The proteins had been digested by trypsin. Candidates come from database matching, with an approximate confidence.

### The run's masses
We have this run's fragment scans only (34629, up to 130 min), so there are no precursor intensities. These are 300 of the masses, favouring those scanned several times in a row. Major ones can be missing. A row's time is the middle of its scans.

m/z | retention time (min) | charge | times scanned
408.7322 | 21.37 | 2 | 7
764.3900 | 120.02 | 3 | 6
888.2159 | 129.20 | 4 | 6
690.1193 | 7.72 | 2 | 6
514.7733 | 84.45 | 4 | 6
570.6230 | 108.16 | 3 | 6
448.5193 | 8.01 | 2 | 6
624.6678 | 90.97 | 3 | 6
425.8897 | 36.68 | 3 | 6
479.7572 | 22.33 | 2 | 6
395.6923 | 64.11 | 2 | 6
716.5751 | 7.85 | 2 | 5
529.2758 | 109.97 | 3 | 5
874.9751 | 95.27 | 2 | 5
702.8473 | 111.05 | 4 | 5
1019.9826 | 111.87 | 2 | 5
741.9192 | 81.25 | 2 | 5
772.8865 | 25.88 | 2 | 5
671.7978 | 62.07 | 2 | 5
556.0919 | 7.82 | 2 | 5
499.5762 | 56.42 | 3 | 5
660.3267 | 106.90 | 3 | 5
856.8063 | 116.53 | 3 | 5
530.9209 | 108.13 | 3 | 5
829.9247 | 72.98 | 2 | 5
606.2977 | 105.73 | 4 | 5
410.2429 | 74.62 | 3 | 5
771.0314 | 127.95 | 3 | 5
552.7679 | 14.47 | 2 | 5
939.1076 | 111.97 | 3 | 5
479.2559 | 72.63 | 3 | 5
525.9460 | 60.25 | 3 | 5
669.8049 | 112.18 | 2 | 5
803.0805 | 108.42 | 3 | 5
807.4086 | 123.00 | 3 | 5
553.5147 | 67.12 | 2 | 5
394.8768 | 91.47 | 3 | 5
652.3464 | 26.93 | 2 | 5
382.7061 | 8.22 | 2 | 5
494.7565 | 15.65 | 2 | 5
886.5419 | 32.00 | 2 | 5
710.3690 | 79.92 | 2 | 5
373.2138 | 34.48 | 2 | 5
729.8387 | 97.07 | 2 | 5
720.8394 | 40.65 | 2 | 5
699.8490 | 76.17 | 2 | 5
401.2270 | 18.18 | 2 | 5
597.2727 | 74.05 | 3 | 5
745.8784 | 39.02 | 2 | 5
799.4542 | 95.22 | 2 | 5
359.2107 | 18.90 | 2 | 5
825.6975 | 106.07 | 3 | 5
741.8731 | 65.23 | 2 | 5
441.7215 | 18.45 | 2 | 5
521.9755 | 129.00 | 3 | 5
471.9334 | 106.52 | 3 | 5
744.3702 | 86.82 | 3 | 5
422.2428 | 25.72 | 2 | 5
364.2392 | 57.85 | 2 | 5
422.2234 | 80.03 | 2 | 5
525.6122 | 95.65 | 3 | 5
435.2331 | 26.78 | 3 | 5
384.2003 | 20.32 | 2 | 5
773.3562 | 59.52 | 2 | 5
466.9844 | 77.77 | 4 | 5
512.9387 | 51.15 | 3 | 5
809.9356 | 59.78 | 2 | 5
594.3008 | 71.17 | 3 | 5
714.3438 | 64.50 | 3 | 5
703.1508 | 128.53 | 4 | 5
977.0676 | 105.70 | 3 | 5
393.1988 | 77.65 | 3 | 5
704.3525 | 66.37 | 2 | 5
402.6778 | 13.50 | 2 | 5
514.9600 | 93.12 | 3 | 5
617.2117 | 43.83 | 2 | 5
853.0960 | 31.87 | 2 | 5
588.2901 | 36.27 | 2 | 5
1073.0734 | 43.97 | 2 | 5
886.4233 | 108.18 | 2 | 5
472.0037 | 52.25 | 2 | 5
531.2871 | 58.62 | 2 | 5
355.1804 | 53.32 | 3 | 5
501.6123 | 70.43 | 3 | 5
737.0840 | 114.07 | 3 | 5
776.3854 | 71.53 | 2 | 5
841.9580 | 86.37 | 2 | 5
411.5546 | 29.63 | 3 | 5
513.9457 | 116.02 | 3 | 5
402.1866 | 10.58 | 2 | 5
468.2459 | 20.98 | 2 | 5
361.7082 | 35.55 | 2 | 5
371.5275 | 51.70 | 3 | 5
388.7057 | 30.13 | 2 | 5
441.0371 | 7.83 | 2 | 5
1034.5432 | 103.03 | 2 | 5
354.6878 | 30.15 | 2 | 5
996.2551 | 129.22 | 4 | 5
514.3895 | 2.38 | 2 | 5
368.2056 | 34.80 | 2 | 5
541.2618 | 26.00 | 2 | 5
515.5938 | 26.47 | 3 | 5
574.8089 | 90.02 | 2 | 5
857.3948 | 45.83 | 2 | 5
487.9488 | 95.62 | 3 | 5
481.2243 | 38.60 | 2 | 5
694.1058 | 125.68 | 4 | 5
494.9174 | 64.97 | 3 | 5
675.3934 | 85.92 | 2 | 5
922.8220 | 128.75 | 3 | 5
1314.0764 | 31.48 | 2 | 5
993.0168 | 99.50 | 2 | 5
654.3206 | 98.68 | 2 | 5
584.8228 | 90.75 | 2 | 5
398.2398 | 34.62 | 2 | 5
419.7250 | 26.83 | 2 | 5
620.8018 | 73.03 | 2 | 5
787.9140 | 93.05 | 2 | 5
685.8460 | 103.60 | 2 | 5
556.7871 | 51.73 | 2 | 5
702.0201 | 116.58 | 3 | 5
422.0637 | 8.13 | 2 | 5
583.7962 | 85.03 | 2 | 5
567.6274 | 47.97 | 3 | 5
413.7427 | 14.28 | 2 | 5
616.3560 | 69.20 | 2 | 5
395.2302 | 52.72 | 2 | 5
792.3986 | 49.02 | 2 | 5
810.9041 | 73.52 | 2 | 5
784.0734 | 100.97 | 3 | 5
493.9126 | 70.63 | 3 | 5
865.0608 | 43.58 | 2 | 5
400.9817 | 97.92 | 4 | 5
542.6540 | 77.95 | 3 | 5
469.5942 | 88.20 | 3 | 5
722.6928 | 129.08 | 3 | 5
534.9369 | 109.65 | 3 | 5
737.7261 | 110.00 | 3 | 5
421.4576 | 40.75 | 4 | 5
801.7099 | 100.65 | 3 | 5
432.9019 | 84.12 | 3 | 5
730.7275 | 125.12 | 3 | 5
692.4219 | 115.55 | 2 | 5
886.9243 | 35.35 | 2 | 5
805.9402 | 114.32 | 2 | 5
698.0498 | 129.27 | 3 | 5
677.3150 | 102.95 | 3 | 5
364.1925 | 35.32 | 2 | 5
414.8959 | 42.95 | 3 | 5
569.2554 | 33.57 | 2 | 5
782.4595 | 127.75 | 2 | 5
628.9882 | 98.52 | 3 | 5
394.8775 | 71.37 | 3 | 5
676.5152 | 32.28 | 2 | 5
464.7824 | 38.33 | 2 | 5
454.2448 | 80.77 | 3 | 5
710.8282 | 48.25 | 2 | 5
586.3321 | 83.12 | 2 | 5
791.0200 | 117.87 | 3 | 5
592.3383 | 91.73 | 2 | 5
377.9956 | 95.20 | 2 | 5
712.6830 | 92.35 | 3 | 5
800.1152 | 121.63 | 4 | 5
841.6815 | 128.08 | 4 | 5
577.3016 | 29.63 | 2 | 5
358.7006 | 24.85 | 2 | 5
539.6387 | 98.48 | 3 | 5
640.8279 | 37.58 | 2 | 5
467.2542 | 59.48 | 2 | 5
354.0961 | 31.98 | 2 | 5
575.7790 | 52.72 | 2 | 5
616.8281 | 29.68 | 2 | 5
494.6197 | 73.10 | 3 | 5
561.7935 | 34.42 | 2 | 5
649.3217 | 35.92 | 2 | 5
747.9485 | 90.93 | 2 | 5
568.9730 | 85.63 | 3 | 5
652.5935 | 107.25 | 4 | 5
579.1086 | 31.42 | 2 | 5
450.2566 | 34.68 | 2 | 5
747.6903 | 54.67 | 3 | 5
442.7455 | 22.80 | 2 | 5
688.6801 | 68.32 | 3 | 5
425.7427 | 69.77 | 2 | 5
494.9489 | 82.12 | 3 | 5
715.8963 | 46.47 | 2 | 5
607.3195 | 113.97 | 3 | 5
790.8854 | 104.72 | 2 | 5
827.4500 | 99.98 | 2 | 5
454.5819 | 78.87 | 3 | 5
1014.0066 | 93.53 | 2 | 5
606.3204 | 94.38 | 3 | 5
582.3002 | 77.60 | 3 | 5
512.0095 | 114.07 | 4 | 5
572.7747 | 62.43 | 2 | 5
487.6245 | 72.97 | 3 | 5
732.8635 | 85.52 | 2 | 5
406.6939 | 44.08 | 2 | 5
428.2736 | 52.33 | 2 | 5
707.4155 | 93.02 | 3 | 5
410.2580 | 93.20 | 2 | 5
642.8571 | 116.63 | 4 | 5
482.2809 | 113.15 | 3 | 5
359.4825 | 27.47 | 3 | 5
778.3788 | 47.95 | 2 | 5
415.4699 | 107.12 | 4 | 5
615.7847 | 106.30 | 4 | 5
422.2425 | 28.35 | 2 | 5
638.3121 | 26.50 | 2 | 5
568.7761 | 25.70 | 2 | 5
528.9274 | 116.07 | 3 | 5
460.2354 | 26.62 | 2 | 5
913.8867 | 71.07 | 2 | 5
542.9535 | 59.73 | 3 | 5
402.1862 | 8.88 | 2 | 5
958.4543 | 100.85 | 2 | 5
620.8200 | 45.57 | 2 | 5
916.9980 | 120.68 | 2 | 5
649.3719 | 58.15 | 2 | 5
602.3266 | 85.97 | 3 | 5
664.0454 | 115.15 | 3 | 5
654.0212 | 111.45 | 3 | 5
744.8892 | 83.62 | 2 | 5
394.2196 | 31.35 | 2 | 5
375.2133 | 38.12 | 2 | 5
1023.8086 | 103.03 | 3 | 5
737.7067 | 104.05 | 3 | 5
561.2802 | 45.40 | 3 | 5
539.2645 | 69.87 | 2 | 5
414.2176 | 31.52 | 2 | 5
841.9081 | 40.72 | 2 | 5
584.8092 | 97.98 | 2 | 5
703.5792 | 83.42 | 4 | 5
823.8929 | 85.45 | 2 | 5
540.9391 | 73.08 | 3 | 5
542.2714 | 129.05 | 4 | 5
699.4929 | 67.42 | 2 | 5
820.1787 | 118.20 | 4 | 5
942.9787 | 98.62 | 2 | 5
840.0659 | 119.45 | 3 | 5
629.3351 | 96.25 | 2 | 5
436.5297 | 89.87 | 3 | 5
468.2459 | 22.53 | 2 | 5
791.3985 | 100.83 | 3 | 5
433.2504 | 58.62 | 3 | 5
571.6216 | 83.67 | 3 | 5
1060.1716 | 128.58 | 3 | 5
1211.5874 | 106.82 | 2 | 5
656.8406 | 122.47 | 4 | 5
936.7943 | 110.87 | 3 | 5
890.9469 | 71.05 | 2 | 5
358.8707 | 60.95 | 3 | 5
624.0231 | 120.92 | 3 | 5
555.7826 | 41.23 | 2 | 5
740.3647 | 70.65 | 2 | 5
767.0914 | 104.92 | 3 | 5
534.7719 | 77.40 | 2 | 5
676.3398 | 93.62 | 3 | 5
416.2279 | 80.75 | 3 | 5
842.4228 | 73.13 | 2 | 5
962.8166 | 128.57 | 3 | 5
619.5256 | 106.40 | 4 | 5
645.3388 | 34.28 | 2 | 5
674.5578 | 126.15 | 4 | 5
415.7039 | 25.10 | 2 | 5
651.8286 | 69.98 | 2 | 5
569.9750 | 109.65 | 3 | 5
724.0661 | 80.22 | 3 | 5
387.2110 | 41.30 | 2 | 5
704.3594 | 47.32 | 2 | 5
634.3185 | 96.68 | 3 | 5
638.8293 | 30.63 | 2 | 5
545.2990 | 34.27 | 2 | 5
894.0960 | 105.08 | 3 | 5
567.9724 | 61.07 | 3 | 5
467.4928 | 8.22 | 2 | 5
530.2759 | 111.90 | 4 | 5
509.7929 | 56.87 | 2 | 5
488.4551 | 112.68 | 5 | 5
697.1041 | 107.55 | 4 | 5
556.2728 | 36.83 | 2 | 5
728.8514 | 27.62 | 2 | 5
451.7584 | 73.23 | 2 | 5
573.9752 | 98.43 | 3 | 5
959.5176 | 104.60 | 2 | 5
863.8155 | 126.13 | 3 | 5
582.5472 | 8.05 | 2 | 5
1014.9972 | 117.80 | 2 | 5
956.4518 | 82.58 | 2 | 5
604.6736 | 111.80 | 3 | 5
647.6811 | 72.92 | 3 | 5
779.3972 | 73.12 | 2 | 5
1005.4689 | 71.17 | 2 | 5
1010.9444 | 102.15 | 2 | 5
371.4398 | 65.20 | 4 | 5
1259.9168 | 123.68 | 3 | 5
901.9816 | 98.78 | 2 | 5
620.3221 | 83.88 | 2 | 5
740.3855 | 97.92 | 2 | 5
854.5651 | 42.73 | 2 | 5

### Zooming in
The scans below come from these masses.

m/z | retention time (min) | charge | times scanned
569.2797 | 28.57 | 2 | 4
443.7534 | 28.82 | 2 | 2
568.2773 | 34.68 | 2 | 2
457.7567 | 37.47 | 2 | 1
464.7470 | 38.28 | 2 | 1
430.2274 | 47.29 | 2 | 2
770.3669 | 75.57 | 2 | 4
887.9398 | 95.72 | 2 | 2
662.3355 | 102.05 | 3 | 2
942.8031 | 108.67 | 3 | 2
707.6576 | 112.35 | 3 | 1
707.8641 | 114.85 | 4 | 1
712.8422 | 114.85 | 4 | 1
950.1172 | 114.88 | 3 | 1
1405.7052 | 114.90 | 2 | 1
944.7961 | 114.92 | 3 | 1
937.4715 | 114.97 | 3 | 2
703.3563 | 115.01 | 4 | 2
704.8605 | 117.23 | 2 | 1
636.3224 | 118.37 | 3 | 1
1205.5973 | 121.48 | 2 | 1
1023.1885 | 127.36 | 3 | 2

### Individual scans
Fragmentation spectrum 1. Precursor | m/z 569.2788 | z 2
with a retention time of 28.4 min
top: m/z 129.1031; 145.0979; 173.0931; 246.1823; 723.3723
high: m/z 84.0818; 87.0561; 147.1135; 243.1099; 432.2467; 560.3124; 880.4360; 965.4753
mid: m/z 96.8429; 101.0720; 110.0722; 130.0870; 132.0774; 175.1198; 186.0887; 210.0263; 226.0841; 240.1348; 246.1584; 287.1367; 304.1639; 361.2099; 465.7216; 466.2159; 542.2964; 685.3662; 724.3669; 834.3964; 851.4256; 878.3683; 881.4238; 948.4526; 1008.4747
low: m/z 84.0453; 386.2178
Suggested sequence: TANQYQADVK
ID confidence: very high
Annotated peaks: 84.0453 is imm(Q-17); 84.0818 is imm(K-17); 87.0561 is imm(N); 101.0720 is imm(Q); 129.1031 is y1-18; 130.0870 is y1-17; 145.0979 is a2; 147.1135 is y1; 173.0931 is b2; 186.0887 is AN internal; 243.1099 is NQ internal; 246.1823 is y2; 287.1367 is b3; 361.2099 is y3; 432.2467 is y4; 542.2964 is y5-18; 560.3124 is y5; 723.3723 is y6; 834.3964 is y7-17; 851.4256 is y7; 948.4526 is y8-17; 965.4753 is y8

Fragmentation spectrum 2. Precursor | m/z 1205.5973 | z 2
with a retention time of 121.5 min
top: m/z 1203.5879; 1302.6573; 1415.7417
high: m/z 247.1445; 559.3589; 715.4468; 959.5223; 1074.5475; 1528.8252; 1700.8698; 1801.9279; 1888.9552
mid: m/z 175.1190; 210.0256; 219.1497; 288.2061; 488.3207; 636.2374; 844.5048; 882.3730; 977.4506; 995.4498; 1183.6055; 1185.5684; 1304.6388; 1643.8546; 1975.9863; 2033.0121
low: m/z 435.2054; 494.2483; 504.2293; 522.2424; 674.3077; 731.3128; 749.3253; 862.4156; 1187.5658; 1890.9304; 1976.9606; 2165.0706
Suggested sequence: VFMGSSTGDLLVEDDEGVASILR
ID confidence: very high
Annotated peaks: 175.1190 is y1; 219.1497 is a2; 247.1445 is b2; 288.2061 is y2; 435.2054 is b4; 488.3207 is y4; 494.2483 is a5; 504.2293 is b5-18; 522.2424 is b5; 559.3589 is y5; 715.4468 is y7; 749.3253 is b8-18; 882.3730 is b9; 959.5223 is y9; 977.4506 is b10-18; 995.4498 is b10; 1074.5475 is y10; 1185.5684 is y11-18; 1203.5879 is y11; 1302.6573 is y12; 1415.7417 is y13; 1528.8252 is y14; 1643.8546 is y15; 1700.8698 is y16; 1801.9279 is y17; 1888.9552 is y18; 1975.9863 is y19; 2033.0121 is y20

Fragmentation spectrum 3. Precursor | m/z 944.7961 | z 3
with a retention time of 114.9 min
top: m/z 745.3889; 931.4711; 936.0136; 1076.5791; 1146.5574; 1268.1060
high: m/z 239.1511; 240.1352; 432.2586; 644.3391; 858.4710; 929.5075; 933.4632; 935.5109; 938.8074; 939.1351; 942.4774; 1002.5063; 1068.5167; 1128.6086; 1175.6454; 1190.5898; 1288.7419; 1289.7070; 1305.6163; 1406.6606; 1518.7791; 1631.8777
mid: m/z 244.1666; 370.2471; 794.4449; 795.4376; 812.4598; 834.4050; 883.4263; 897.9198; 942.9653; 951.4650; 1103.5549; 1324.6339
Suggested sequence: ALIDQGVDIITQHTDSTAPMQVATER and a sodium ion in place of a proton (+21.982 Da), position not fixed by the fragments
ID confidence: low
Annotated peaks: 834.4050 is b8; 883.4263 is y24^3+; 931.4711 is y8; 938.8074 is precursor-18^3+; 939.1351 is precursor-17^3+; 942.4774 is b18-18^2+; 942.9653 is b18-17^2+; 951.4650 is b18^2+; 1002.5063 is y9; 1068.5167 is y19^2+; 1103.5549 is y10; 1146.5574 is y21^2+; 1190.5898 is y11; 1268.1060 is y23^2+; 1305.6163 is y12; 1324.6339 is y24^2+; 1406.6606 is y13

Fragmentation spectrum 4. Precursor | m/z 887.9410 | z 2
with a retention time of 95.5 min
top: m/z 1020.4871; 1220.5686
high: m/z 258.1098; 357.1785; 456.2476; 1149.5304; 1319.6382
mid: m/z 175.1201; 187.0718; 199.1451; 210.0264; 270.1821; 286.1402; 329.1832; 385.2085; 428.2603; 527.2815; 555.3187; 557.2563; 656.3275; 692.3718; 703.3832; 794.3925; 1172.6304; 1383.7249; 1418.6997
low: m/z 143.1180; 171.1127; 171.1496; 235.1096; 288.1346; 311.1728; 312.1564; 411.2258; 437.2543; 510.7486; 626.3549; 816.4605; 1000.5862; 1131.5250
Suggested sequence: ADAVVVAEPEPMEYVR
ID confidence: very high
Annotated peaks: 143.1180 is AV-28 internal; 171.1127 is AV internal; 171.1496 is VV-28 internal; 175.1201 is y1; 187.0718 is b2; 199.1451 is VV internal; 258.1098 is b3; 270.1821 is AVV internal; 286.1402 is DAV internal; 329.1832 is a4; 357.1785 is b4; 385.2085 is DAVV internal; 437.2543 is y3; 456.2476 is b5; 510.7486 is y8^2+; 555.3187 is b6; 626.3549 is b7; 794.3925 is y6; 1020.4871 is y8; 1131.5250 is y9-18; 1149.5304 is y9; 1220.5686 is y10; 1319.6382 is y11; 1418.6997 is y12

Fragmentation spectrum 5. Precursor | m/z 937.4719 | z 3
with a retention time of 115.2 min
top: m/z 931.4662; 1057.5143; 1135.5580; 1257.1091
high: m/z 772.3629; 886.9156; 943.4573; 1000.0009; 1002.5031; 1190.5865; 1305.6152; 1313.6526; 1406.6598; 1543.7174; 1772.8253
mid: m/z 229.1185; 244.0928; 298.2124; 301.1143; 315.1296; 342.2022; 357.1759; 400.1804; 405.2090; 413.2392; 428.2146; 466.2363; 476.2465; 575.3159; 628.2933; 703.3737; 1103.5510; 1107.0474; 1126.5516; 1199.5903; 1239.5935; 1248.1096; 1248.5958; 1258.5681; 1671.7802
Suggested sequence: ALIDQGVDIITQHTDSTAPMQVATER
ID confidence: very high
Annotated peaks: 229.1185 is ID internal; 244.0928 is DQ internal; 298.2124 is b3; 301.1143 is DQG internal; 342.2022 is LID internal; 357.1759 is IDQ internal; 400.1804 is DQGV internal; 405.2090 is y3; 413.2392 is b4; 466.2363 is y8^2+; 476.2465 is y4; 575.3159 is y5; 703.3737 is y6; 772.3629 is y14^2+; 886.9156 is y16^2+; 931.4662 is y8; 943.4573 is y17^2+; 1000.0009 is y18^2+; 1002.5031 is y9; 1057.5143 is y19^2+; 1103.5510 is y10; 1107.0474 is y20^2+; 1126.5516 is y21-18^2+; 1135.5580 is y21^2+; 1190.5865 is y11; 1199.5903 is y22^2+; 1248.5958 is y23-17^2+; 1257.1091 is y23^2+; 1305.6152 is y12; 1313.6526 is y24^2+; 1406.6598 is y13; 1543.7174 is y14; 1671.7802 is y15; 1772.8253 is y16

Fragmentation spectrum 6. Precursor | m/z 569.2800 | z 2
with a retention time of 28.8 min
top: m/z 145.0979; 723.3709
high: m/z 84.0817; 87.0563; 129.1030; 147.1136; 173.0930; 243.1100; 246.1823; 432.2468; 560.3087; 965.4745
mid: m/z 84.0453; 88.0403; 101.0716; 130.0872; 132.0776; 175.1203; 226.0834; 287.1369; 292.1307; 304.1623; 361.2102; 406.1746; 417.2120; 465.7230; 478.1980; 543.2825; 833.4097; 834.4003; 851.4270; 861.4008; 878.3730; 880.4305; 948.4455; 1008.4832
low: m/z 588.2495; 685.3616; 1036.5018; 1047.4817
Same precursor as scan 1 and at about the same time. The peaks in common include that scan's y1, y2, y3, y4, y5, y6, y7 and y8.
Suggested sequence: TANQYQADVK
ID confidence: very high
Annotated peaks: 84.0453 is imm(Q-17); 84.0817 is imm(K-17); 87.0563 is imm(N); 88.0403 is imm(D); 101.0716 is imm(Q); 129.1030 is y1-18; 130.0872 is y1-17; 145.0979 is a2; 147.1136 is y1; 173.0930 is b2; 243.1100 is NQ internal; 246.1823 is y2; 287.1369 is b3; 292.1307 is QY internal; 361.2102 is y3; 406.1746 is NQY internal; 417.2120 is y7-18^2+; 432.2468 is y4; 478.1980 is YQAD internal; 543.2825 is y5-17; 560.3087 is y5; 723.3709 is y6; 834.4003 is y7-17; 851.4270 is y7; 948.4455 is y8-17; 965.4745 is y8; 1036.5018 is y9

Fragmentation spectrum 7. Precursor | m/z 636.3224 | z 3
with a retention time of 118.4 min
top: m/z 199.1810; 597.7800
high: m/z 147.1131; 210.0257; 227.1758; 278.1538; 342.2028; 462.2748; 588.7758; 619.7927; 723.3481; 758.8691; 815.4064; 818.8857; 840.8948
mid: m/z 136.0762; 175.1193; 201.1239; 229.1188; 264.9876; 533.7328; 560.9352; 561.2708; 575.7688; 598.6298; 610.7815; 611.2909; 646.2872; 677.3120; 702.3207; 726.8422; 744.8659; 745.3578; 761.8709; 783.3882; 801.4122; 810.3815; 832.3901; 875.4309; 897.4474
Suggested sequence: LLDIVDPTPQTVDALMK with a calcium ion in place of two protons (+37.947 Da) (unlocalised)
ID confidence: high
Annotated peaks: 147.1131 is y1; 199.1810 is a2; 201.1239 is TV internal; 227.1758 is b2; 229.1188 is LD internal; 278.1538 is y2; 342.2028 is b3; 462.2748 is y4; 560.9352 is y15^3+; 561.2708 is y15^3+ iso1; 598.6298 is y16^3+; 610.7815 is y11-18^2+; 619.7927 is y11^2+; 677.3120 is y12^2+; 726.8422 is y13^2+; 783.3882 is y14^2+; 832.3901 is y15-17^2+; 840.8948 is y15^2+

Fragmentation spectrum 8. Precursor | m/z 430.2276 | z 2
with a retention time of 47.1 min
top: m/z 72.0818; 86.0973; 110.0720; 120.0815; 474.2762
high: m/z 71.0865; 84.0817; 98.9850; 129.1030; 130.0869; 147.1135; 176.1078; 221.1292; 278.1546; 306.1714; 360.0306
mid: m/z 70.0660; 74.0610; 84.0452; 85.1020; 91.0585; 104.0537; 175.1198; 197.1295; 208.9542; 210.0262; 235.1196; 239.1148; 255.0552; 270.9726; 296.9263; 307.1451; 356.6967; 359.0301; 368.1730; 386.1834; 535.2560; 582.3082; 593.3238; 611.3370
Suggested sequence: FTHPVMK
ID confidence: very high
Annotated peaks: 70.0660 is imm(P); 72.0818 is imm(V); 74.0610 is imm(T); 84.0817 is imm(K-17); 104.0537 is imm(M); 110.0720 is imm(H); 120.0815 is imm(F); 129.1030 is y1-18; 130.0869 is y1-17; 147.1135 is y1; 197.1295 is PV internal; 221.1292 is a2; 235.1196 is HP internal; 239.1148 is TH internal; 278.1546 is y2; 306.1714 is y5^2+; 356.6967 is y6^2+; 368.1730 is b3-18; 386.1834 is b3; 474.2762 is y4; 582.3082 is b5; 611.3370 is y5

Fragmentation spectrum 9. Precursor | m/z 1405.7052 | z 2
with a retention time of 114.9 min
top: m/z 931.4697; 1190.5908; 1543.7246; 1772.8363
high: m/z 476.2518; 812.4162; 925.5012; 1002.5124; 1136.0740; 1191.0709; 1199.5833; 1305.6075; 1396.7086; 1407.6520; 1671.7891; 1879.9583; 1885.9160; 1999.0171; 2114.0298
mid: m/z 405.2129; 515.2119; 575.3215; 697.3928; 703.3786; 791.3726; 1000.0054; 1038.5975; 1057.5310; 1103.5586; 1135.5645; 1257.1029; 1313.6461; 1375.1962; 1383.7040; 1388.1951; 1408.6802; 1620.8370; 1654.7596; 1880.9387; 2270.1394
The same neutral mass as scan 5, in a different charge state and at about the same time. Recurring here: that scan's y15, y16, y18^2+, y19^2+, y21^2+, y22^2+, y23^2+ and y24^2+.
Suggested sequence: ALIDQGVDIITQHTDSTAPMQVATER
ID confidence: very high
Annotated peaks: 405.2129 is y3; 476.2518 is y4; 575.3215 is y5; 697.3928 is b7; 703.3786 is y6; 812.4162 is b8; 925.5012 is b9; 931.4697 is y8; 1000.0054 is y18^2+; 1002.5124 is y9; 1038.5975 is b10; 1057.5310 is y19^2+; 1103.5586 is y10; 1135.5645 is y21^2+; 1190.5908 is y11; 1191.0709 is y22-17^2+; 1199.5833 is y22^2+; 1257.1029 is y23^2+; 1305.6075 is y12; 1313.6461 is y24^2+; 1396.7086 is precursor-18^2+; 1543.7246 is y14; 1620.8370 is b15; 1654.7596 is y15-17; 1671.7891 is y15; 1772.8363 is y16; 1879.9583 is b18; 1885.9160 is y17; 1999.0171 is y18; 2114.0298 is y19; 2270.1394 is y21

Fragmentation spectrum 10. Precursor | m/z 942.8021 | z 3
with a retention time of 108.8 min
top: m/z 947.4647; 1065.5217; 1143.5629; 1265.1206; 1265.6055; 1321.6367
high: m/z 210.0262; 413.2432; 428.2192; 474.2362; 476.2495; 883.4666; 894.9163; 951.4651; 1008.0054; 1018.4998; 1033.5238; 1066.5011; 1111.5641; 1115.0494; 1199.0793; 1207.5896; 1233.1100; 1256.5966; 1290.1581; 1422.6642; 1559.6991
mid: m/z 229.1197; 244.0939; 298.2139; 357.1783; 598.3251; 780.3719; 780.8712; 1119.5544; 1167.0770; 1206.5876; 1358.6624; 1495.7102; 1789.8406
Compared with scan 9, this peptide measures about 15.99 Da heavier. Shared peaks include that scan's y4. Moved by the same mass: scan 9's y8 to 947.4647, y9 to 1018.4998, y10 to 1119.5544, y11 to 1206.5876, y14 to 1559.6991.
Suggested sequence: ALIDQGVDIITQHTDSTAPM[+15.9949]QVATER
ID confidence: very high
Annotated peaks: 229.1197 is ID internal; 244.0939 is DQ internal; 298.2139 is b3; 357.1783 is IDQ internal; 413.2432 is b4; 474.2362 is y8^2+; 476.2495 is y4; 598.3251 is b6; 780.3719 is y14^2+; 780.8712 is y14^2+ iso1; 883.4666 is y8-64; 894.9163 is y16^2+; 947.4647 is y8; 951.4651 is y17^2+; 1008.0054 is y18^2+; 1018.4998 is y9; 1033.5238 is y19-64^2+; 1065.5217 is y19^2+; 1111.5641 is y21-64^2+; 1115.0494 is y20^2+; 1119.5544 is y10; 1143.5629 is y21^2+; 1167.0770 is b22-18^2+; 1199.0793 is y22-17^2+; 1206.5876 is y11; 1207.5896 is y22^2+; 1233.1100 is y23-64^2+; 1256.5966 is y23-17^2+; 1265.1206 is y23^2+; 1321.6367 is y24^2+; 1358.6624 is y13-64; 1422.6642 is y13; 1559.6991 is y14

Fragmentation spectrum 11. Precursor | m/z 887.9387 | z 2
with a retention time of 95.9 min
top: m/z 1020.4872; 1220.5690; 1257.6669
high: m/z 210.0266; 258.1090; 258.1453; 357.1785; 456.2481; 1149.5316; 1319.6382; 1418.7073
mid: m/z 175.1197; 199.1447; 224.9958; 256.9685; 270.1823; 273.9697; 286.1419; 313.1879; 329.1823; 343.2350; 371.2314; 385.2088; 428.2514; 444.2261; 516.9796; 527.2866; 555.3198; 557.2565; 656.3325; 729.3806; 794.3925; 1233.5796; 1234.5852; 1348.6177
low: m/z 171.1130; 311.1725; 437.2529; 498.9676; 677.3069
Same precursor as scan 4 and at about the same time. Recurring here: that scan's y1, y3, y6, y8, y9, y10, y11 and y12.
Suggested sequence: ADAVVVAEPEPMEYVR
ID confidence: very high
Annotated peaks: 171.1130 is AV internal; 175.1197 is y1; 199.1447 is VV internal; 258.1090 is b3; 270.1823 is AVV internal; 286.1419 is DAV internal; 329.1823 is a4; 357.1785 is b4; 385.2088 is DAVV internal; 428.2514 is a5; 437.2529 is y3; 456.2481 is b5; 555.3198 is b6; 794.3925 is y6; 1020.4872 is y8; 1149.5316 is y9; 1220.5690 is y10; 1319.6382 is y11; 1418.7073 is y12

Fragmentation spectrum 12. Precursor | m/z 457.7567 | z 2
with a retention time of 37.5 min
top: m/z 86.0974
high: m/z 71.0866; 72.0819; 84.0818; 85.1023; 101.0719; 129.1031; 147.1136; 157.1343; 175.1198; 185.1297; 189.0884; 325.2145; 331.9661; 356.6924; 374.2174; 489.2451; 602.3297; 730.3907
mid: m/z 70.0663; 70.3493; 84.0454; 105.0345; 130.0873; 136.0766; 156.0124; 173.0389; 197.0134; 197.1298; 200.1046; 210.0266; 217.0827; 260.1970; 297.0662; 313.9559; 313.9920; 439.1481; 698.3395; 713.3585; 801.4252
Suggested sequence: LAQLDAQR
ID confidence: very high
Annotated peaks: 84.0454 is imm(Q-17); 86.0974 is imm(L/I); 101.0719 is imm(Q); 157.1343 is a2; 175.1198 is y1; 185.1297 is b2; 200.1046 is AQ internal; 356.6924 is y6-18^2+; 374.2174 is y3; 489.2451 is y4; 602.3297 is y5; 713.3585 is y6-17; 730.3907 is y6; 801.4252 is y7

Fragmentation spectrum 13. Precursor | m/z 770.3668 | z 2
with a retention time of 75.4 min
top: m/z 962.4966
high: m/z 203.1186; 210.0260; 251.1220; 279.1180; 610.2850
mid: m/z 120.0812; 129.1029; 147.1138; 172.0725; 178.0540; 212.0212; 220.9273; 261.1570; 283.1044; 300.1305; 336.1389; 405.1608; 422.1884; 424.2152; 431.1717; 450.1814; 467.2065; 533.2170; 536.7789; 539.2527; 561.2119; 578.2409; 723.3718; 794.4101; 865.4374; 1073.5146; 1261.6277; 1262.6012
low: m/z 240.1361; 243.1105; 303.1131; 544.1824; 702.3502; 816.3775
Suggested sequence: FMGNQPAALADYNK
ID confidence: very high
Annotated peaks: 120.0812 is imm(F); 129.1029 is y1-18; 147.1138 is y1; 172.0725 is GN internal; 240.1361 is PAA internal; 243.1105 is NQ internal; 251.1220 is a2; 261.1570 is y2; 279.1180 is b2; 300.1305 is GNQ internal; 303.1131 is MGN internal; 336.1389 is b3; 422.1884 is a4; 424.2152 is y3; 431.1717 is MGNQ internal; 450.1814 is b4; 536.7789 is y10-18^2+; 539.2527 is y4; 561.2119 is b5-17; 578.2409 is b5; 610.2850 is y5; 723.3718 is y6; 794.4101 is y7; 865.4374 is y8; 962.4966 is y9; 1073.5146 is y10-17; 1261.6277 is y12

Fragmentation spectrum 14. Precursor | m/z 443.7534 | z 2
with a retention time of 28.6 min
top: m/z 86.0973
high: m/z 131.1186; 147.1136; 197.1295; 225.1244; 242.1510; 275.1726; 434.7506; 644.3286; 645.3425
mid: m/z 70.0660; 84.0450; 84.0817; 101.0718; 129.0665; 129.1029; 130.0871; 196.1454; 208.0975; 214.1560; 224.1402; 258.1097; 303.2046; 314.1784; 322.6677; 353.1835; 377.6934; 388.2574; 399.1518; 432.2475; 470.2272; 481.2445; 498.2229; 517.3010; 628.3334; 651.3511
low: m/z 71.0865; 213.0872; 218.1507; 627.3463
Suggested sequence: QIQEIGAK
ID confidence: very high
Annotated peaks: 84.0450 is imm(E-18); 84.0817 is imm(K-17); 86.0973 is imm(L/I); 101.0718 is a1; 129.0665 is GA internal; 129.1029 is y1-18; 130.0871 is y1-17; 147.1136 is y1; 214.1560 is a2; 218.1507 is y2; 224.1402 is b2-18; 225.1244 is b2-17; 242.1510 is b2; 258.1097 is QE internal; 275.1726 is y3; 314.1784 is y6-18^2+; 353.1835 is b3-17; 388.2574 is y4; 434.7506 is precursor-18^2+; 481.2445 is b4-18; 517.3010 is y5; 627.3463 is y6-18; 628.3334 is y6-17; 651.3511 is b6-18

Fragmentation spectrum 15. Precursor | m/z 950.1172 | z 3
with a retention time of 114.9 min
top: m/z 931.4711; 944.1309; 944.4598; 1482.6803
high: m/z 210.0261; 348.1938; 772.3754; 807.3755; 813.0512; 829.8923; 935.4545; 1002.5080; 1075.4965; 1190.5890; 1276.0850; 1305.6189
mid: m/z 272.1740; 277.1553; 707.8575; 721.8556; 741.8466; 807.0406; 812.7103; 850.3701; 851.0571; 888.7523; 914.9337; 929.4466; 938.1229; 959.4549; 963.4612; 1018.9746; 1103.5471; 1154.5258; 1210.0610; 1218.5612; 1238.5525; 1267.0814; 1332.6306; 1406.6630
Compared with scan 9, the neutral mass is about 37.93 Da heavier. Shared peaks include that scan's y8, y9, y10 and y11. Moved by the same mass, divided by the ion's charge: scan 9's b8 to 850.3701, y21^2+ to 1154.5258, y22^2+ to 1218.5612, y23^2+ to 1276.0850, y24^2+ to 1332.6306.
Suggested sequence: ALIDQGVDIITQHTDSTAPMQVATER with a calcium ion in place of two protons (+37.947 Da); the site is not settled
ID confidence: high
Annotated peaks: 721.8556 is b13^2+; 772.3754 is b14^2+; 829.8923 is b15^2+; 850.3701 is b8; 851.0571 is y23^3+; 888.7523 is y24^3+; 914.9337 is b17-18^2+; 931.4711 is y8; 935.4545 is a9; 944.1309 is precursor-18^3+; 944.4598 is precursor-17^3+; 959.4549 is b18^2+; 963.4612 is b9; 1002.5080 is y9; 1103.5471 is y10; 1154.5258 is y21^2+; 1190.5890 is y11; 1210.0610 is y22-17^2+; 1218.5612 is y22^2+; 1267.0814 is y23-18^2+; 1276.0850 is y23^2+; 1305.6189 is b12; 1332.6306 is y24^2+; 1406.6630 is y13

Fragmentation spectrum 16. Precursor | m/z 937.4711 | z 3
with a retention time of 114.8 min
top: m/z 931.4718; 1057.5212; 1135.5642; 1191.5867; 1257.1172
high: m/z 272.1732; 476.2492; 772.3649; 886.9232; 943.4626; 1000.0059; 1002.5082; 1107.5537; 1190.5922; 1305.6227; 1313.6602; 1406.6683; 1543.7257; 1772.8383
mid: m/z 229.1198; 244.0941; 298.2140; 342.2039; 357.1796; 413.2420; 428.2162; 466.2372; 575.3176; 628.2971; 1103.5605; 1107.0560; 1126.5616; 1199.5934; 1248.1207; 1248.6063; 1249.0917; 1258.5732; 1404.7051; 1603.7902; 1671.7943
The same precursor as scan 5 and at about the same time. Shared peaks include scan 5's y17^2+, y18^2+, y19^2+, y20^2+, y21^2+, y22^2+, y23^2+ and y24^2+.
Suggested sequence: ALIDQGVDIITQHTDSTAPMQVATER
ID confidence: very high
Annotated peaks: 229.1198 is ID internal; 244.0941 is DQ internal; 298.2140 is b3; 342.2039 is LID internal; 357.1796 is IDQ internal; 413.2420 is b4; 466.2372 is y8^2+; 476.2492 is y4; 575.3176 is y5; 772.3649 is y14^2+; 886.9232 is y16^2+; 931.4718 is y8; 943.4626 is y17^2+; 1000.0059 is y18^2+; 1002.5082 is y9; 1057.5212 is y19^2+; 1103.5605 is y10; 1107.0560 is y20^2+; 1107.5537 is y20^2+ iso1; 1126.5616 is y21-18^2+; 1135.5642 is y21^2+; 1190.5922 is y11; 1199.5934 is y22^2+; 1248.6063 is y23-17^2+; 1257.1172 is y23^2+; 1305.6227 is y12; 1313.6602 is y24^2+; 1406.6683 is y13; 1543.7257 is y14; 1603.7902 is b15-17; 1671.7943 is y15; 1772.8383 is y16

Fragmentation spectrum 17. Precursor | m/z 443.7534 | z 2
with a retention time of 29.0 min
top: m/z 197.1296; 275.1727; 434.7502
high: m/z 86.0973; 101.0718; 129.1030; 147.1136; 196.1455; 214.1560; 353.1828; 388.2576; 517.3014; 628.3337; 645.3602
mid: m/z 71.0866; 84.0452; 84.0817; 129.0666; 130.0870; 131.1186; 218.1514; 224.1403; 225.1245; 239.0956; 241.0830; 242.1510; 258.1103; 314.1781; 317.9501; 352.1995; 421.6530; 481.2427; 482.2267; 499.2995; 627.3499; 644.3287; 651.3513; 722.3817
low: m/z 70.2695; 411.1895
Same precursor as scan 14 and at about the same time. Recurring here: that scan's b2, y1, y2, y3, y4 and y5.
Suggested sequence: QIQEIGAK
ID confidence: very high
Annotated peaks: 84.0452 is imm(E-18); 84.0817 is imm(K-17); 86.0973 is imm(L/I); 101.0718 is a1; 129.0666 is GA internal; 129.1030 is y1-18; 130.0870 is y1-17; 147.1136 is y1; 214.1560 is a2; 218.1514 is y2; 224.1403 is b2-18; 225.1245 is b2-17; 242.1510 is b2; 258.1103 is QE internal; 275.1727 is y3; 314.1781 is y6-18^2+; 352.1995 is b3-18; 353.1828 is b3-17; 388.2576 is y4; 434.7502 is precursor-18^2+; 481.2427 is b4-18; 482.2267 is b4-17; 517.3014 is y5; 627.3499 is y6-18; 628.3337 is y6-17; 645.3602 is y6; 651.3513 is b6-18; 722.3817 is b7-18

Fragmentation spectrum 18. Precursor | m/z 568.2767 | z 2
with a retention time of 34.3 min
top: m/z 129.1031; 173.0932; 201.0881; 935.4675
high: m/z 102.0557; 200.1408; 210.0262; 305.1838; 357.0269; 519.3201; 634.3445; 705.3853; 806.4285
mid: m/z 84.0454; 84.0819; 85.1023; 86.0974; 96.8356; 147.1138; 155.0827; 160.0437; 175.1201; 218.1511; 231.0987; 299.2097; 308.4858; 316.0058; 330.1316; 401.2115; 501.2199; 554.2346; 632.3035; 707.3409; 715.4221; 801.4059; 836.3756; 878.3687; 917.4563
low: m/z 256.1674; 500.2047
Suggested sequence: AEETADTLSAK
ID confidence: very high
Annotated peaks: 84.0454 is imm(E-18); 84.0819 is imm(K-17); 86.0974 is imm(L/I); 102.0557 is imm(E); 129.1031 is y1-18; 147.1138 is y1; 173.0932 is a2; 200.1408 is y2-18; 201.0881 is b2; 218.1511 is y2; 231.0987 is ET internal; 305.1838 is y3; 330.1316 is b3; 519.3201 is y5; 634.3445 is y6; 705.3853 is y7; 806.4285 is y8; 917.4563 is y9-18; 935.4675 is y9

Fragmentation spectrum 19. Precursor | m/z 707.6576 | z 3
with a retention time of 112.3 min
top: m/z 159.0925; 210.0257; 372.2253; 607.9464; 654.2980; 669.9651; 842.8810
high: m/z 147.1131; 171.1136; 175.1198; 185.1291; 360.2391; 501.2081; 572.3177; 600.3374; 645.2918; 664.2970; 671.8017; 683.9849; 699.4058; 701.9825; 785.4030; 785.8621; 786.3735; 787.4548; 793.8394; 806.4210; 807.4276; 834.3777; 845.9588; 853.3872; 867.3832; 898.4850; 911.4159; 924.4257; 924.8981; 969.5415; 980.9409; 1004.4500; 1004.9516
Suggested sequence: unidentified

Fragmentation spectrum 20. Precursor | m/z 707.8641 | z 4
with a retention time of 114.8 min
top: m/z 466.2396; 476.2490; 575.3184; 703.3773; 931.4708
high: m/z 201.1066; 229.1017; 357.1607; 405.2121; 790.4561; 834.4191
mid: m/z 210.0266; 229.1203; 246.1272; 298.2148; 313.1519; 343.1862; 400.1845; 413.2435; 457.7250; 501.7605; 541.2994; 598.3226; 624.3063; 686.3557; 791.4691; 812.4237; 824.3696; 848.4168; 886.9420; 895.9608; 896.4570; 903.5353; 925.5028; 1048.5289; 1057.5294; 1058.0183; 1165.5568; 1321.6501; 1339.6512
Suggested sequence: ALIDQGVDIITQH[+15.9949]TDSTAPMQVATER as its M+2 isotope
ID confidence: high
Annotated peaks: 201.1066 is PM-28 internal; 229.1017 is PM internal; 229.1203 is ID internal; 298.2148 is b3; 343.1862 is y6-18^2+; 357.1607 is PMQ internal; 400.1845 is DQGV internal; 405.2121 is y3; 413.2435 is b4; 457.7250 is y8-17^2+; 466.2396 is y8^2+; 476.2490 is y4; 501.7605 is y9^2+; 541.2994 is b5; 575.3184 is y5; 598.3226 is b6; 686.3557 is y6-17; 703.3773 is y6; 812.4237 is b8; 834.4191 is y7; 925.5028 is b9; 931.4708 is y8; 1321.6501 is y24^2+

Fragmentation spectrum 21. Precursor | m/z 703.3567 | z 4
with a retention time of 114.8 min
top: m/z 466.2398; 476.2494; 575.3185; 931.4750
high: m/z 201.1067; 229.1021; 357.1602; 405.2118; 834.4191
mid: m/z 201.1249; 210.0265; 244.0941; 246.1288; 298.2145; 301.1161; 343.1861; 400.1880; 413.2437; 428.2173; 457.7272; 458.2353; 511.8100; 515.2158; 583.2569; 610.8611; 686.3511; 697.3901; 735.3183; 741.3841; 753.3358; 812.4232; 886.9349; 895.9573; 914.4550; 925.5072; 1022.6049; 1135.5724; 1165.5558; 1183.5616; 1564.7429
The same neutral mass as scan 9, at another charge and at about the same time. The peaks in common include scan 9's b7, b8, b9, y3, y4, y5, y8 and y21^2+.
Suggested sequence: ALIDQGVDIITQHTDSTAPMQVATER
ID confidence: high
Annotated peaks: 201.1067 is PM-28 internal; 229.1021 is PM internal; 244.0941 is DQ internal; 298.2145 is b3; 301.1161 is DQG internal; 343.1861 is y6-18^2+; 357.1602 is PMQ internal; 400.1880 is DQGV internal; 405.2118 is y3; 413.2437 is b4; 457.7272 is y8-17^2+; 458.2353 is y4-18; 466.2398 is y8^2+; 476.2494 is y4; 575.3185 is y5; 686.3511 is y6-17; 697.3901 is b7; 812.4232 is b8; 834.4191 is y7; 895.9573 is b17-18^2+; 914.4550 is y8-17; 925.5072 is b9; 931.4750 is y8; 1135.5724 is y21^2+

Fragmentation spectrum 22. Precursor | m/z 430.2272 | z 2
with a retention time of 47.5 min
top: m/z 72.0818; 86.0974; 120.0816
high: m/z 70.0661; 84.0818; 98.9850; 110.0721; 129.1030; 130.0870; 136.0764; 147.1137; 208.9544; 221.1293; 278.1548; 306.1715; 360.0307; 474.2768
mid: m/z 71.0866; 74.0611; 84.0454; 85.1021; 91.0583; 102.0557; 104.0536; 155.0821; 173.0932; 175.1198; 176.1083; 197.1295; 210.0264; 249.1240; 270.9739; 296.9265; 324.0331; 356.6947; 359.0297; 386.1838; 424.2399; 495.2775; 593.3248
Same precursor as scan 8 and at about the same time. Recurring here: scan 8's b3, y1, y2, y4, y5^2+ and y6^2+.
Suggested sequence: FTHPVMK
ID confidence: very high
Annotated peaks: 70.0661 is imm(P); 72.0818 is imm(V); 74.0611 is imm(T); 84.0818 is imm(K-17); 104.0536 is imm(M); 110.0721 is imm(H); 120.0816 is imm(F); 129.1030 is y1-18; 130.0870 is y1-17; 147.1137 is y1; 197.1295 is PV internal; 221.1293 is a2; 249.1240 is b2; 278.1548 is y2; 306.1715 is y5^2+; 356.6947 is y6^2+; 386.1838 is b3; 474.2768 is y4

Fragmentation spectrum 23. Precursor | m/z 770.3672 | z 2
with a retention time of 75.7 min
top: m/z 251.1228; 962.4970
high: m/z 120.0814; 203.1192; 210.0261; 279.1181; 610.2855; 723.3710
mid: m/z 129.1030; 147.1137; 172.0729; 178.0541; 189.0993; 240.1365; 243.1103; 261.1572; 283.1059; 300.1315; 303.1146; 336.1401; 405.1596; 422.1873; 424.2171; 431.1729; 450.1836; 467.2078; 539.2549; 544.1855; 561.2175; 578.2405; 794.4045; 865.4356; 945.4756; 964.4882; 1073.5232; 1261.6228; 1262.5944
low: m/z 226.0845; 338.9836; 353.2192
The same precursor as scan 13 and at about the same time. The peaks in common include that scan's y3, y4, y5, y6, y7, y8, y9 and y12.
Suggested sequence: FMGNQPAALADYNK
ID confidence: very high
Annotated peaks: 120.0814 is imm(F); 129.1030 is y1-18; 147.1137 is y1; 172.0729 is GN internal; 240.1365 is PAA internal; 243.1103 is NQ internal; 251.1228 is a2; 261.1572 is y2; 279.1181 is b2; 300.1315 is GNQ internal; 303.1146 is MGN internal; 336.1401 is b3; 353.2192 is PAAL internal; 422.1873 is a4; 424.2171 is y3; 431.1729 is MGNQ internal; 450.1836 is b4; 539.2549 is y4; 561.2175 is b5-17; 578.2405 is b5; 610.2855 is y5; 723.3710 is y6; 794.4045 is y7; 865.4356 is y8; 945.4756 is y9-17; 962.4970 is y9; 1073.5232 is y10-17; 1261.6228 is y12

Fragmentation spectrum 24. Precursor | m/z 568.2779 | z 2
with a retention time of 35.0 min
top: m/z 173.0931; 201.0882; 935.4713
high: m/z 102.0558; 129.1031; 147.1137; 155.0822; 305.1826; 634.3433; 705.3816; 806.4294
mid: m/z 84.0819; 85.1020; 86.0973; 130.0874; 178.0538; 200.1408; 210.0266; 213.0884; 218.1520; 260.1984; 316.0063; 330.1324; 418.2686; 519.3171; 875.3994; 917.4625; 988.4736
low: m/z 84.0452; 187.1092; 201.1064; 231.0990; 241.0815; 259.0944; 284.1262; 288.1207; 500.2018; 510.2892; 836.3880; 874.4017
The same precursor as scan 18. The peaks in common include scan 18's y1, y2, y3, y5, y6, y7, y8 and y9.
Suggested sequence: AEETADTLSAK
ID confidence: very high
Annotated peaks: 84.0452 is imm(E-18); 84.0819 is imm(K-17); 86.0973 is imm(L/I); 102.0558 is imm(E); 129.1031 is y1-18; 130.0874 is y1-17; 147.1137 is y1; 173.0931 is a2; 200.1408 is y2-18; 201.0882 is b2; 213.0884 is ET-18 internal; 218.1520 is y2; 231.0990 is ET internal; 241.0815 is EE-18 internal; 259.0944 is EE internal; 288.1207 is TAD internal; 305.1826 is y3; 330.1324 is b3; 418.2686 is y4; 519.3171 is y5; 634.3433 is y6; 705.3816 is y7; 806.4294 is y8; 917.4625 is y9-18; 935.4713 is y9

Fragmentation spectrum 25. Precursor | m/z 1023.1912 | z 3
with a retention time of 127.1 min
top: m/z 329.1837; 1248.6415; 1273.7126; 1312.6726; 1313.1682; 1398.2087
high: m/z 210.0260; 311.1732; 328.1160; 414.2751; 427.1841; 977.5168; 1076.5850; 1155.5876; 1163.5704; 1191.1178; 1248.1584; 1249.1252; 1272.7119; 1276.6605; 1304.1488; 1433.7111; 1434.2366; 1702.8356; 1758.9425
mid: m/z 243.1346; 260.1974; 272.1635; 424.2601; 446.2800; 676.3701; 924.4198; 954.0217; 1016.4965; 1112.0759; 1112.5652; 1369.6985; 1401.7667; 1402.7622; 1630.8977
Suggested sequence: SLAGIEN[+0.9840]ASSTEFGATKEPVVGLMTEWLK as its M+1 isotope
ID confidence: low
Other candidates: SLAGIENASSTEFGATKEPVVGLMTEWLK as its M+2 isotope (very low)
Annotated peaks under the best match: 243.1346 is IE internal; 260.1974 is y2; 272.1635 is b3; 311.1732 is b4-18; 329.1837 is b4; 424.2601 is b5-18; 446.2800 is y3; 676.3701 is y5; 977.5168 is y8; 1076.5850 is y9; 1112.0759 is y20^2+; 1155.5876 is y21^2+; 1191.1178 is y22^2+; 1248.6415 is y23^2+; 1272.7119 is y11; 1273.7126 is y11 iso1; 1304.1488 is y24-18^2+; 1313.1682 is y24^2+; 1369.6985 is y25^2+; 1398.2087 is y26^2+; 1401.7667 is y12; 1402.7622 is y12 iso1; 1433.7111 is y27^2+; 1630.8977 is y14; 1758.9425 is y16

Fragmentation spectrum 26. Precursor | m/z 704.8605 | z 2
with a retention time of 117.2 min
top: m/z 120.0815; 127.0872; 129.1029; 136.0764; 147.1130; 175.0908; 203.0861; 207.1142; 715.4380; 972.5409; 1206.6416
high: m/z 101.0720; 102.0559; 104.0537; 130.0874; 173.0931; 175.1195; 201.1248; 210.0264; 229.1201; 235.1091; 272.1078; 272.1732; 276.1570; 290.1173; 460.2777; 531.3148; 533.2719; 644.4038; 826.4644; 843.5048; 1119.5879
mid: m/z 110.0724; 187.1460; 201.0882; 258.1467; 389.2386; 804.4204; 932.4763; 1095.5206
Suggested sequence: AMSFEQALAALEK
ID confidence: very high
Annotated peaks: 101.0720 is imm(Q); 102.0559 is imm(E); 104.0537 is imm(M); 120.0815 is imm(F); 129.1029 is y1-18; 130.0874 is y1-17; 147.1130 is y1; 175.0908 is a2; 203.0861 is b2; 207.1142 is SF-28 internal; 235.1091 is SF internal; 258.1467 is y2-18; 272.1078 is b3-18; 276.1570 is y2; 290.1173 is b3; 389.2386 is y3; 460.2777 is y4; 531.3148 is y5; 644.4038 is y6; 715.4380 is y7; 826.4644 is y8-17; 843.5048 is y8; 972.5409 is y9; 1206.6416 is y11

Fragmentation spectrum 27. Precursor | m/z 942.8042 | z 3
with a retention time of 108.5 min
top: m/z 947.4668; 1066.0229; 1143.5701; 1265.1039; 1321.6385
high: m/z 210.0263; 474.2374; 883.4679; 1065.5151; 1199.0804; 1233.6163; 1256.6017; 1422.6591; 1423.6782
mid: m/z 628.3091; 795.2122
Same precursor as scan 10 and at about the same time. Shared peaks include scan 10's y8, y8^2+, y13, y19^2+, y21^2+, y23^2+ and y24^2+.
Suggested sequence: ALIDQGVDIITQHTDSTAPM[+15.9949]QVATER
ID confidence: low
Annotated peaks: 474.2374 is y8^2+; 883.4679 is y8-64; 947.4668 is y8; 1065.5151 is y19^2+; 1143.5701 is y21^2+; 1199.0804 is y22-17^2+; 1256.6017 is y23-17^2+; 1265.1039 is y23^2+; 1321.6385 is y24^2+; 1422.6591 is y13

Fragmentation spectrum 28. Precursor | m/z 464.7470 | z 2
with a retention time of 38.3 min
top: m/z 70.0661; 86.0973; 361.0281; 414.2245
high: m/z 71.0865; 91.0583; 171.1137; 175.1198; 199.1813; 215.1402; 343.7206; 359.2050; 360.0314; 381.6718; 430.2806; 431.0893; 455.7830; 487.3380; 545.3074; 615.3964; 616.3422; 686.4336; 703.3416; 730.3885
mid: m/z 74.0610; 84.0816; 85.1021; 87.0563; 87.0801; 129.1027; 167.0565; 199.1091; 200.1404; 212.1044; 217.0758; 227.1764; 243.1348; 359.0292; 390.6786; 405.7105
Suggested sequence: TPNADALAR
ID confidence: very high
Annotated peaks: 70.0661 is imm(P); 74.0610 is a1; 86.0973 is imm(L/I); 87.0563 is imm(N); 171.1137 is a2; 175.1198 is y1; 199.1091 is b2; 405.7105 is y8-17^2+; 414.2245 is y8^2+; 430.2806 is y4; 545.3074 is y5; 616.3422 is y6; 730.3885 is y7

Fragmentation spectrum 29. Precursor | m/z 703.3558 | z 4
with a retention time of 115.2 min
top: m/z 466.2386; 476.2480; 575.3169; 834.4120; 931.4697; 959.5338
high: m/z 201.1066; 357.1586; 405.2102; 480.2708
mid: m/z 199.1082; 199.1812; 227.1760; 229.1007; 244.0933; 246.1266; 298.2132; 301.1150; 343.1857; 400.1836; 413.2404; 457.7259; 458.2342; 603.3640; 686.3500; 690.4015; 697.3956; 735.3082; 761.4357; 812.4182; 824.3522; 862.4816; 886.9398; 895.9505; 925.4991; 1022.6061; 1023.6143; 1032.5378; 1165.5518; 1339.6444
The same neutral mass as scan 5, in a different charge state and at about the same time. Shared peaks include that scan's b3, b4, y3, y4, y5, y8 and y8^2+.
Suggested sequence: ALIDQGVDIITQHTDSTAPMQVATER
ID confidence: high
Annotated peaks: 199.1812 is LI-28 internal; 201.1066 is PM-28 internal; 227.1760 is LI internal; 229.1007 is PM internal; 244.0933 is DQ internal; 298.2132 is b3; 301.1150 is DQG internal; 343.1857 is y6-18^2+; 357.1586 is PMQ internal; 400.1836 is DQGV internal; 405.2102 is y3; 413.2404 is b4; 457.7259 is y8-17^2+; 458.2342 is y4-18; 466.2386 is y8^2+; 476.2480 is y4; 575.3169 is y5; 686.3500 is y6-17; 697.3956 is b7; 812.4182 is b8; 834.4120 is y7; 895.9505 is b17-18^2+; 925.4991 is b9; 931.4697 is y8

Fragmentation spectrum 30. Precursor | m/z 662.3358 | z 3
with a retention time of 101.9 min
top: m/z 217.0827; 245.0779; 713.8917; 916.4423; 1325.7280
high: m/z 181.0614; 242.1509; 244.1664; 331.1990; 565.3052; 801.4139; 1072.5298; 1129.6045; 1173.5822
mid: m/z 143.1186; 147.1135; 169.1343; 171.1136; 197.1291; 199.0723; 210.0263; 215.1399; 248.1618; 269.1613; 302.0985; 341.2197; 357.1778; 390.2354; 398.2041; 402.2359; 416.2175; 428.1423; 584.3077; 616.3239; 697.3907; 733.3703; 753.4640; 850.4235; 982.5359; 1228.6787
Suggested sequence: DEGGSITPVFNDHLLAATK
ID confidence: very high
Annotated peaks: 147.1135 is y1; 169.1343 is PV-28 internal; 197.1291 is PV internal; 215.1399 is IT internal; 217.0827 is a2; 245.0779 is b2; 248.1618 is y2; 302.0985 is b3; 390.2354 is y4; 428.1423 is b5-18; 565.3052 is y10^2+; 713.8917 is y13^2+; 753.4640 is y7; 982.5359 is y9; 1129.6045 is y10; 1228.6787 is y11; 1325.7280 is y12

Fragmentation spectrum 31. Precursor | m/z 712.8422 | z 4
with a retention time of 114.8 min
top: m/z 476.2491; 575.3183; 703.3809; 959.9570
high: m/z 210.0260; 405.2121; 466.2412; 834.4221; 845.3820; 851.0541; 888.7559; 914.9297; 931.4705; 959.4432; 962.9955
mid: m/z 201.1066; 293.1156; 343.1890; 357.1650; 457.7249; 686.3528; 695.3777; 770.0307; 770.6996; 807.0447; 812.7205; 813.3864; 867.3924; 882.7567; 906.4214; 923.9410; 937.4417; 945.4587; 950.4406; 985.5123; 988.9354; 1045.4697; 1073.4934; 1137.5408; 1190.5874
Suggested sequence: ALIDQGVDIITQHTDSTAPMQVATER plus a calcium ion in place of two protons (+37.947 Da), site not determined
ID confidence: low
Annotated peaks: 343.1890 is y6-18^2+; 357.1650 is PMQ internal; 405.2121 is y3; 457.7249 is y8-17^2+; 466.2412 is y8^2+; 476.2491 is y4; 575.3183 is y5; 686.3528 is y6-17; 703.3809 is y6; 770.0307 is y21^3+; 812.7205 is y22^3+; 834.4221 is y7; 851.0541 is y23^3+; 888.7559 is y24^3+; 914.9297 is b17-18^2+; 923.9410 is b17^2+; 931.4705 is y8; 945.4587 is b9-18; 950.4406 is b18-18^2+; 959.4432 is b18^2+; 1073.4934 is b20^2+; 1137.5408 is b21^2+; 1190.5874 is y11

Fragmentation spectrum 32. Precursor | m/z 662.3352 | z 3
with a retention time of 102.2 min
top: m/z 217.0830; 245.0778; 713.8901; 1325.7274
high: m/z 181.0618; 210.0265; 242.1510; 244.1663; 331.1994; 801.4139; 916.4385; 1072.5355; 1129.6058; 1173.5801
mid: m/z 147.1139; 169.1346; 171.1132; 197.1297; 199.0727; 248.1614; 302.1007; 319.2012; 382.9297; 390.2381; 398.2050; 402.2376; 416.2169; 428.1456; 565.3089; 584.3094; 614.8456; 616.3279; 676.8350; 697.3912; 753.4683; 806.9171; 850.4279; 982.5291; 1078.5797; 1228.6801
The same precursor as scan 30 and at about the same time. Shared peaks include scan 30's y4, y7, y9, y10, y10^2+, y11, y12 and y13^2+.
Suggested sequence: DEGGSITPVFNDHLLAATK
ID confidence: very high
Annotated peaks: 147.1139 is y1; 169.1346 is PV-28 internal; 197.1297 is PV internal; 217.0830 is a2; 245.0778 is b2; 248.1614 is y2; 302.1007 is b3; 319.2012 is y3; 390.2381 is y4; 428.1456 is b5-18; 565.3089 is y10^2+; 614.8456 is y11^2+; 713.8901 is y13^2+; 753.4683 is y7; 982.5291 is y9; 1129.6058 is y10; 1228.6801 is y11; 1325.7274 is y12

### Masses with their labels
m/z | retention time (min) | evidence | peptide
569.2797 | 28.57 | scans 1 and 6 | TANQYQADVK
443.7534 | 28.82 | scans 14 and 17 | QIQEIGAK
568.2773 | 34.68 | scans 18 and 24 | AEETADTLSAK
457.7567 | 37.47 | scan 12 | LAQLDAQR
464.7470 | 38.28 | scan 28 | TPNADALAR
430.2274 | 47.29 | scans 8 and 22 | FTHPVMK
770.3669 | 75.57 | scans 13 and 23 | FMGNQPAALADYNK
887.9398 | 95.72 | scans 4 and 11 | ADAVVVAEPEPMEYVR
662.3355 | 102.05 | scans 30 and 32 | DEGGSITPVFNDHLLAATK
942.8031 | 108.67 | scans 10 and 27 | ALIDQGVDIITQHTDSTAPM[+15.9949]QVATER
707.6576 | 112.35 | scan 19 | unassigned
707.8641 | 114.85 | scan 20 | ALIDQGVDIITQH[+15.9949]TDSTAPMQVATER as its M+2 isotope
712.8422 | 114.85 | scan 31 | ALIDQGVDIITQHTDSTAPMQVATER with a calcium ion in place of two protons (+37.947 Da) (unlocalised) (only a guess)
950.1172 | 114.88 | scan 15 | ALIDQGVDIITQHTDSTAPMQVATER plus a calcium ion in place of two protons (+37.947 Da), site not determined
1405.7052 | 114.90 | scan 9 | ALIDQGVDIITQHTDSTAPMQVATER
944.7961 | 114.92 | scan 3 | ALIDQGVDIITQHTDSTAPMQVATER and a sodium ion in place of a proton (+21.982 Da), position not fixed by the fragments (only a guess)
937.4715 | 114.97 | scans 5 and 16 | ALIDQGVDIITQHTDSTAPMQVATER
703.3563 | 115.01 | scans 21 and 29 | ALIDQGVDIITQHTDSTAPMQVATER
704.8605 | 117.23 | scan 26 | AMSFEQALAALEK
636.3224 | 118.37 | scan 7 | LLDIVDPTPQTVDALMK with a calcium ion in place of two protons (+37.947 Da) (unlocalised)
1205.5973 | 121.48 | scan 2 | VFMGSSTGDLLVEDDEGVASILR
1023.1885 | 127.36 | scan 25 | SLAGIEN[+0.9840]ASSTEFGATKEPVVGLMTEWLK as its M+1 isotope (uncertain)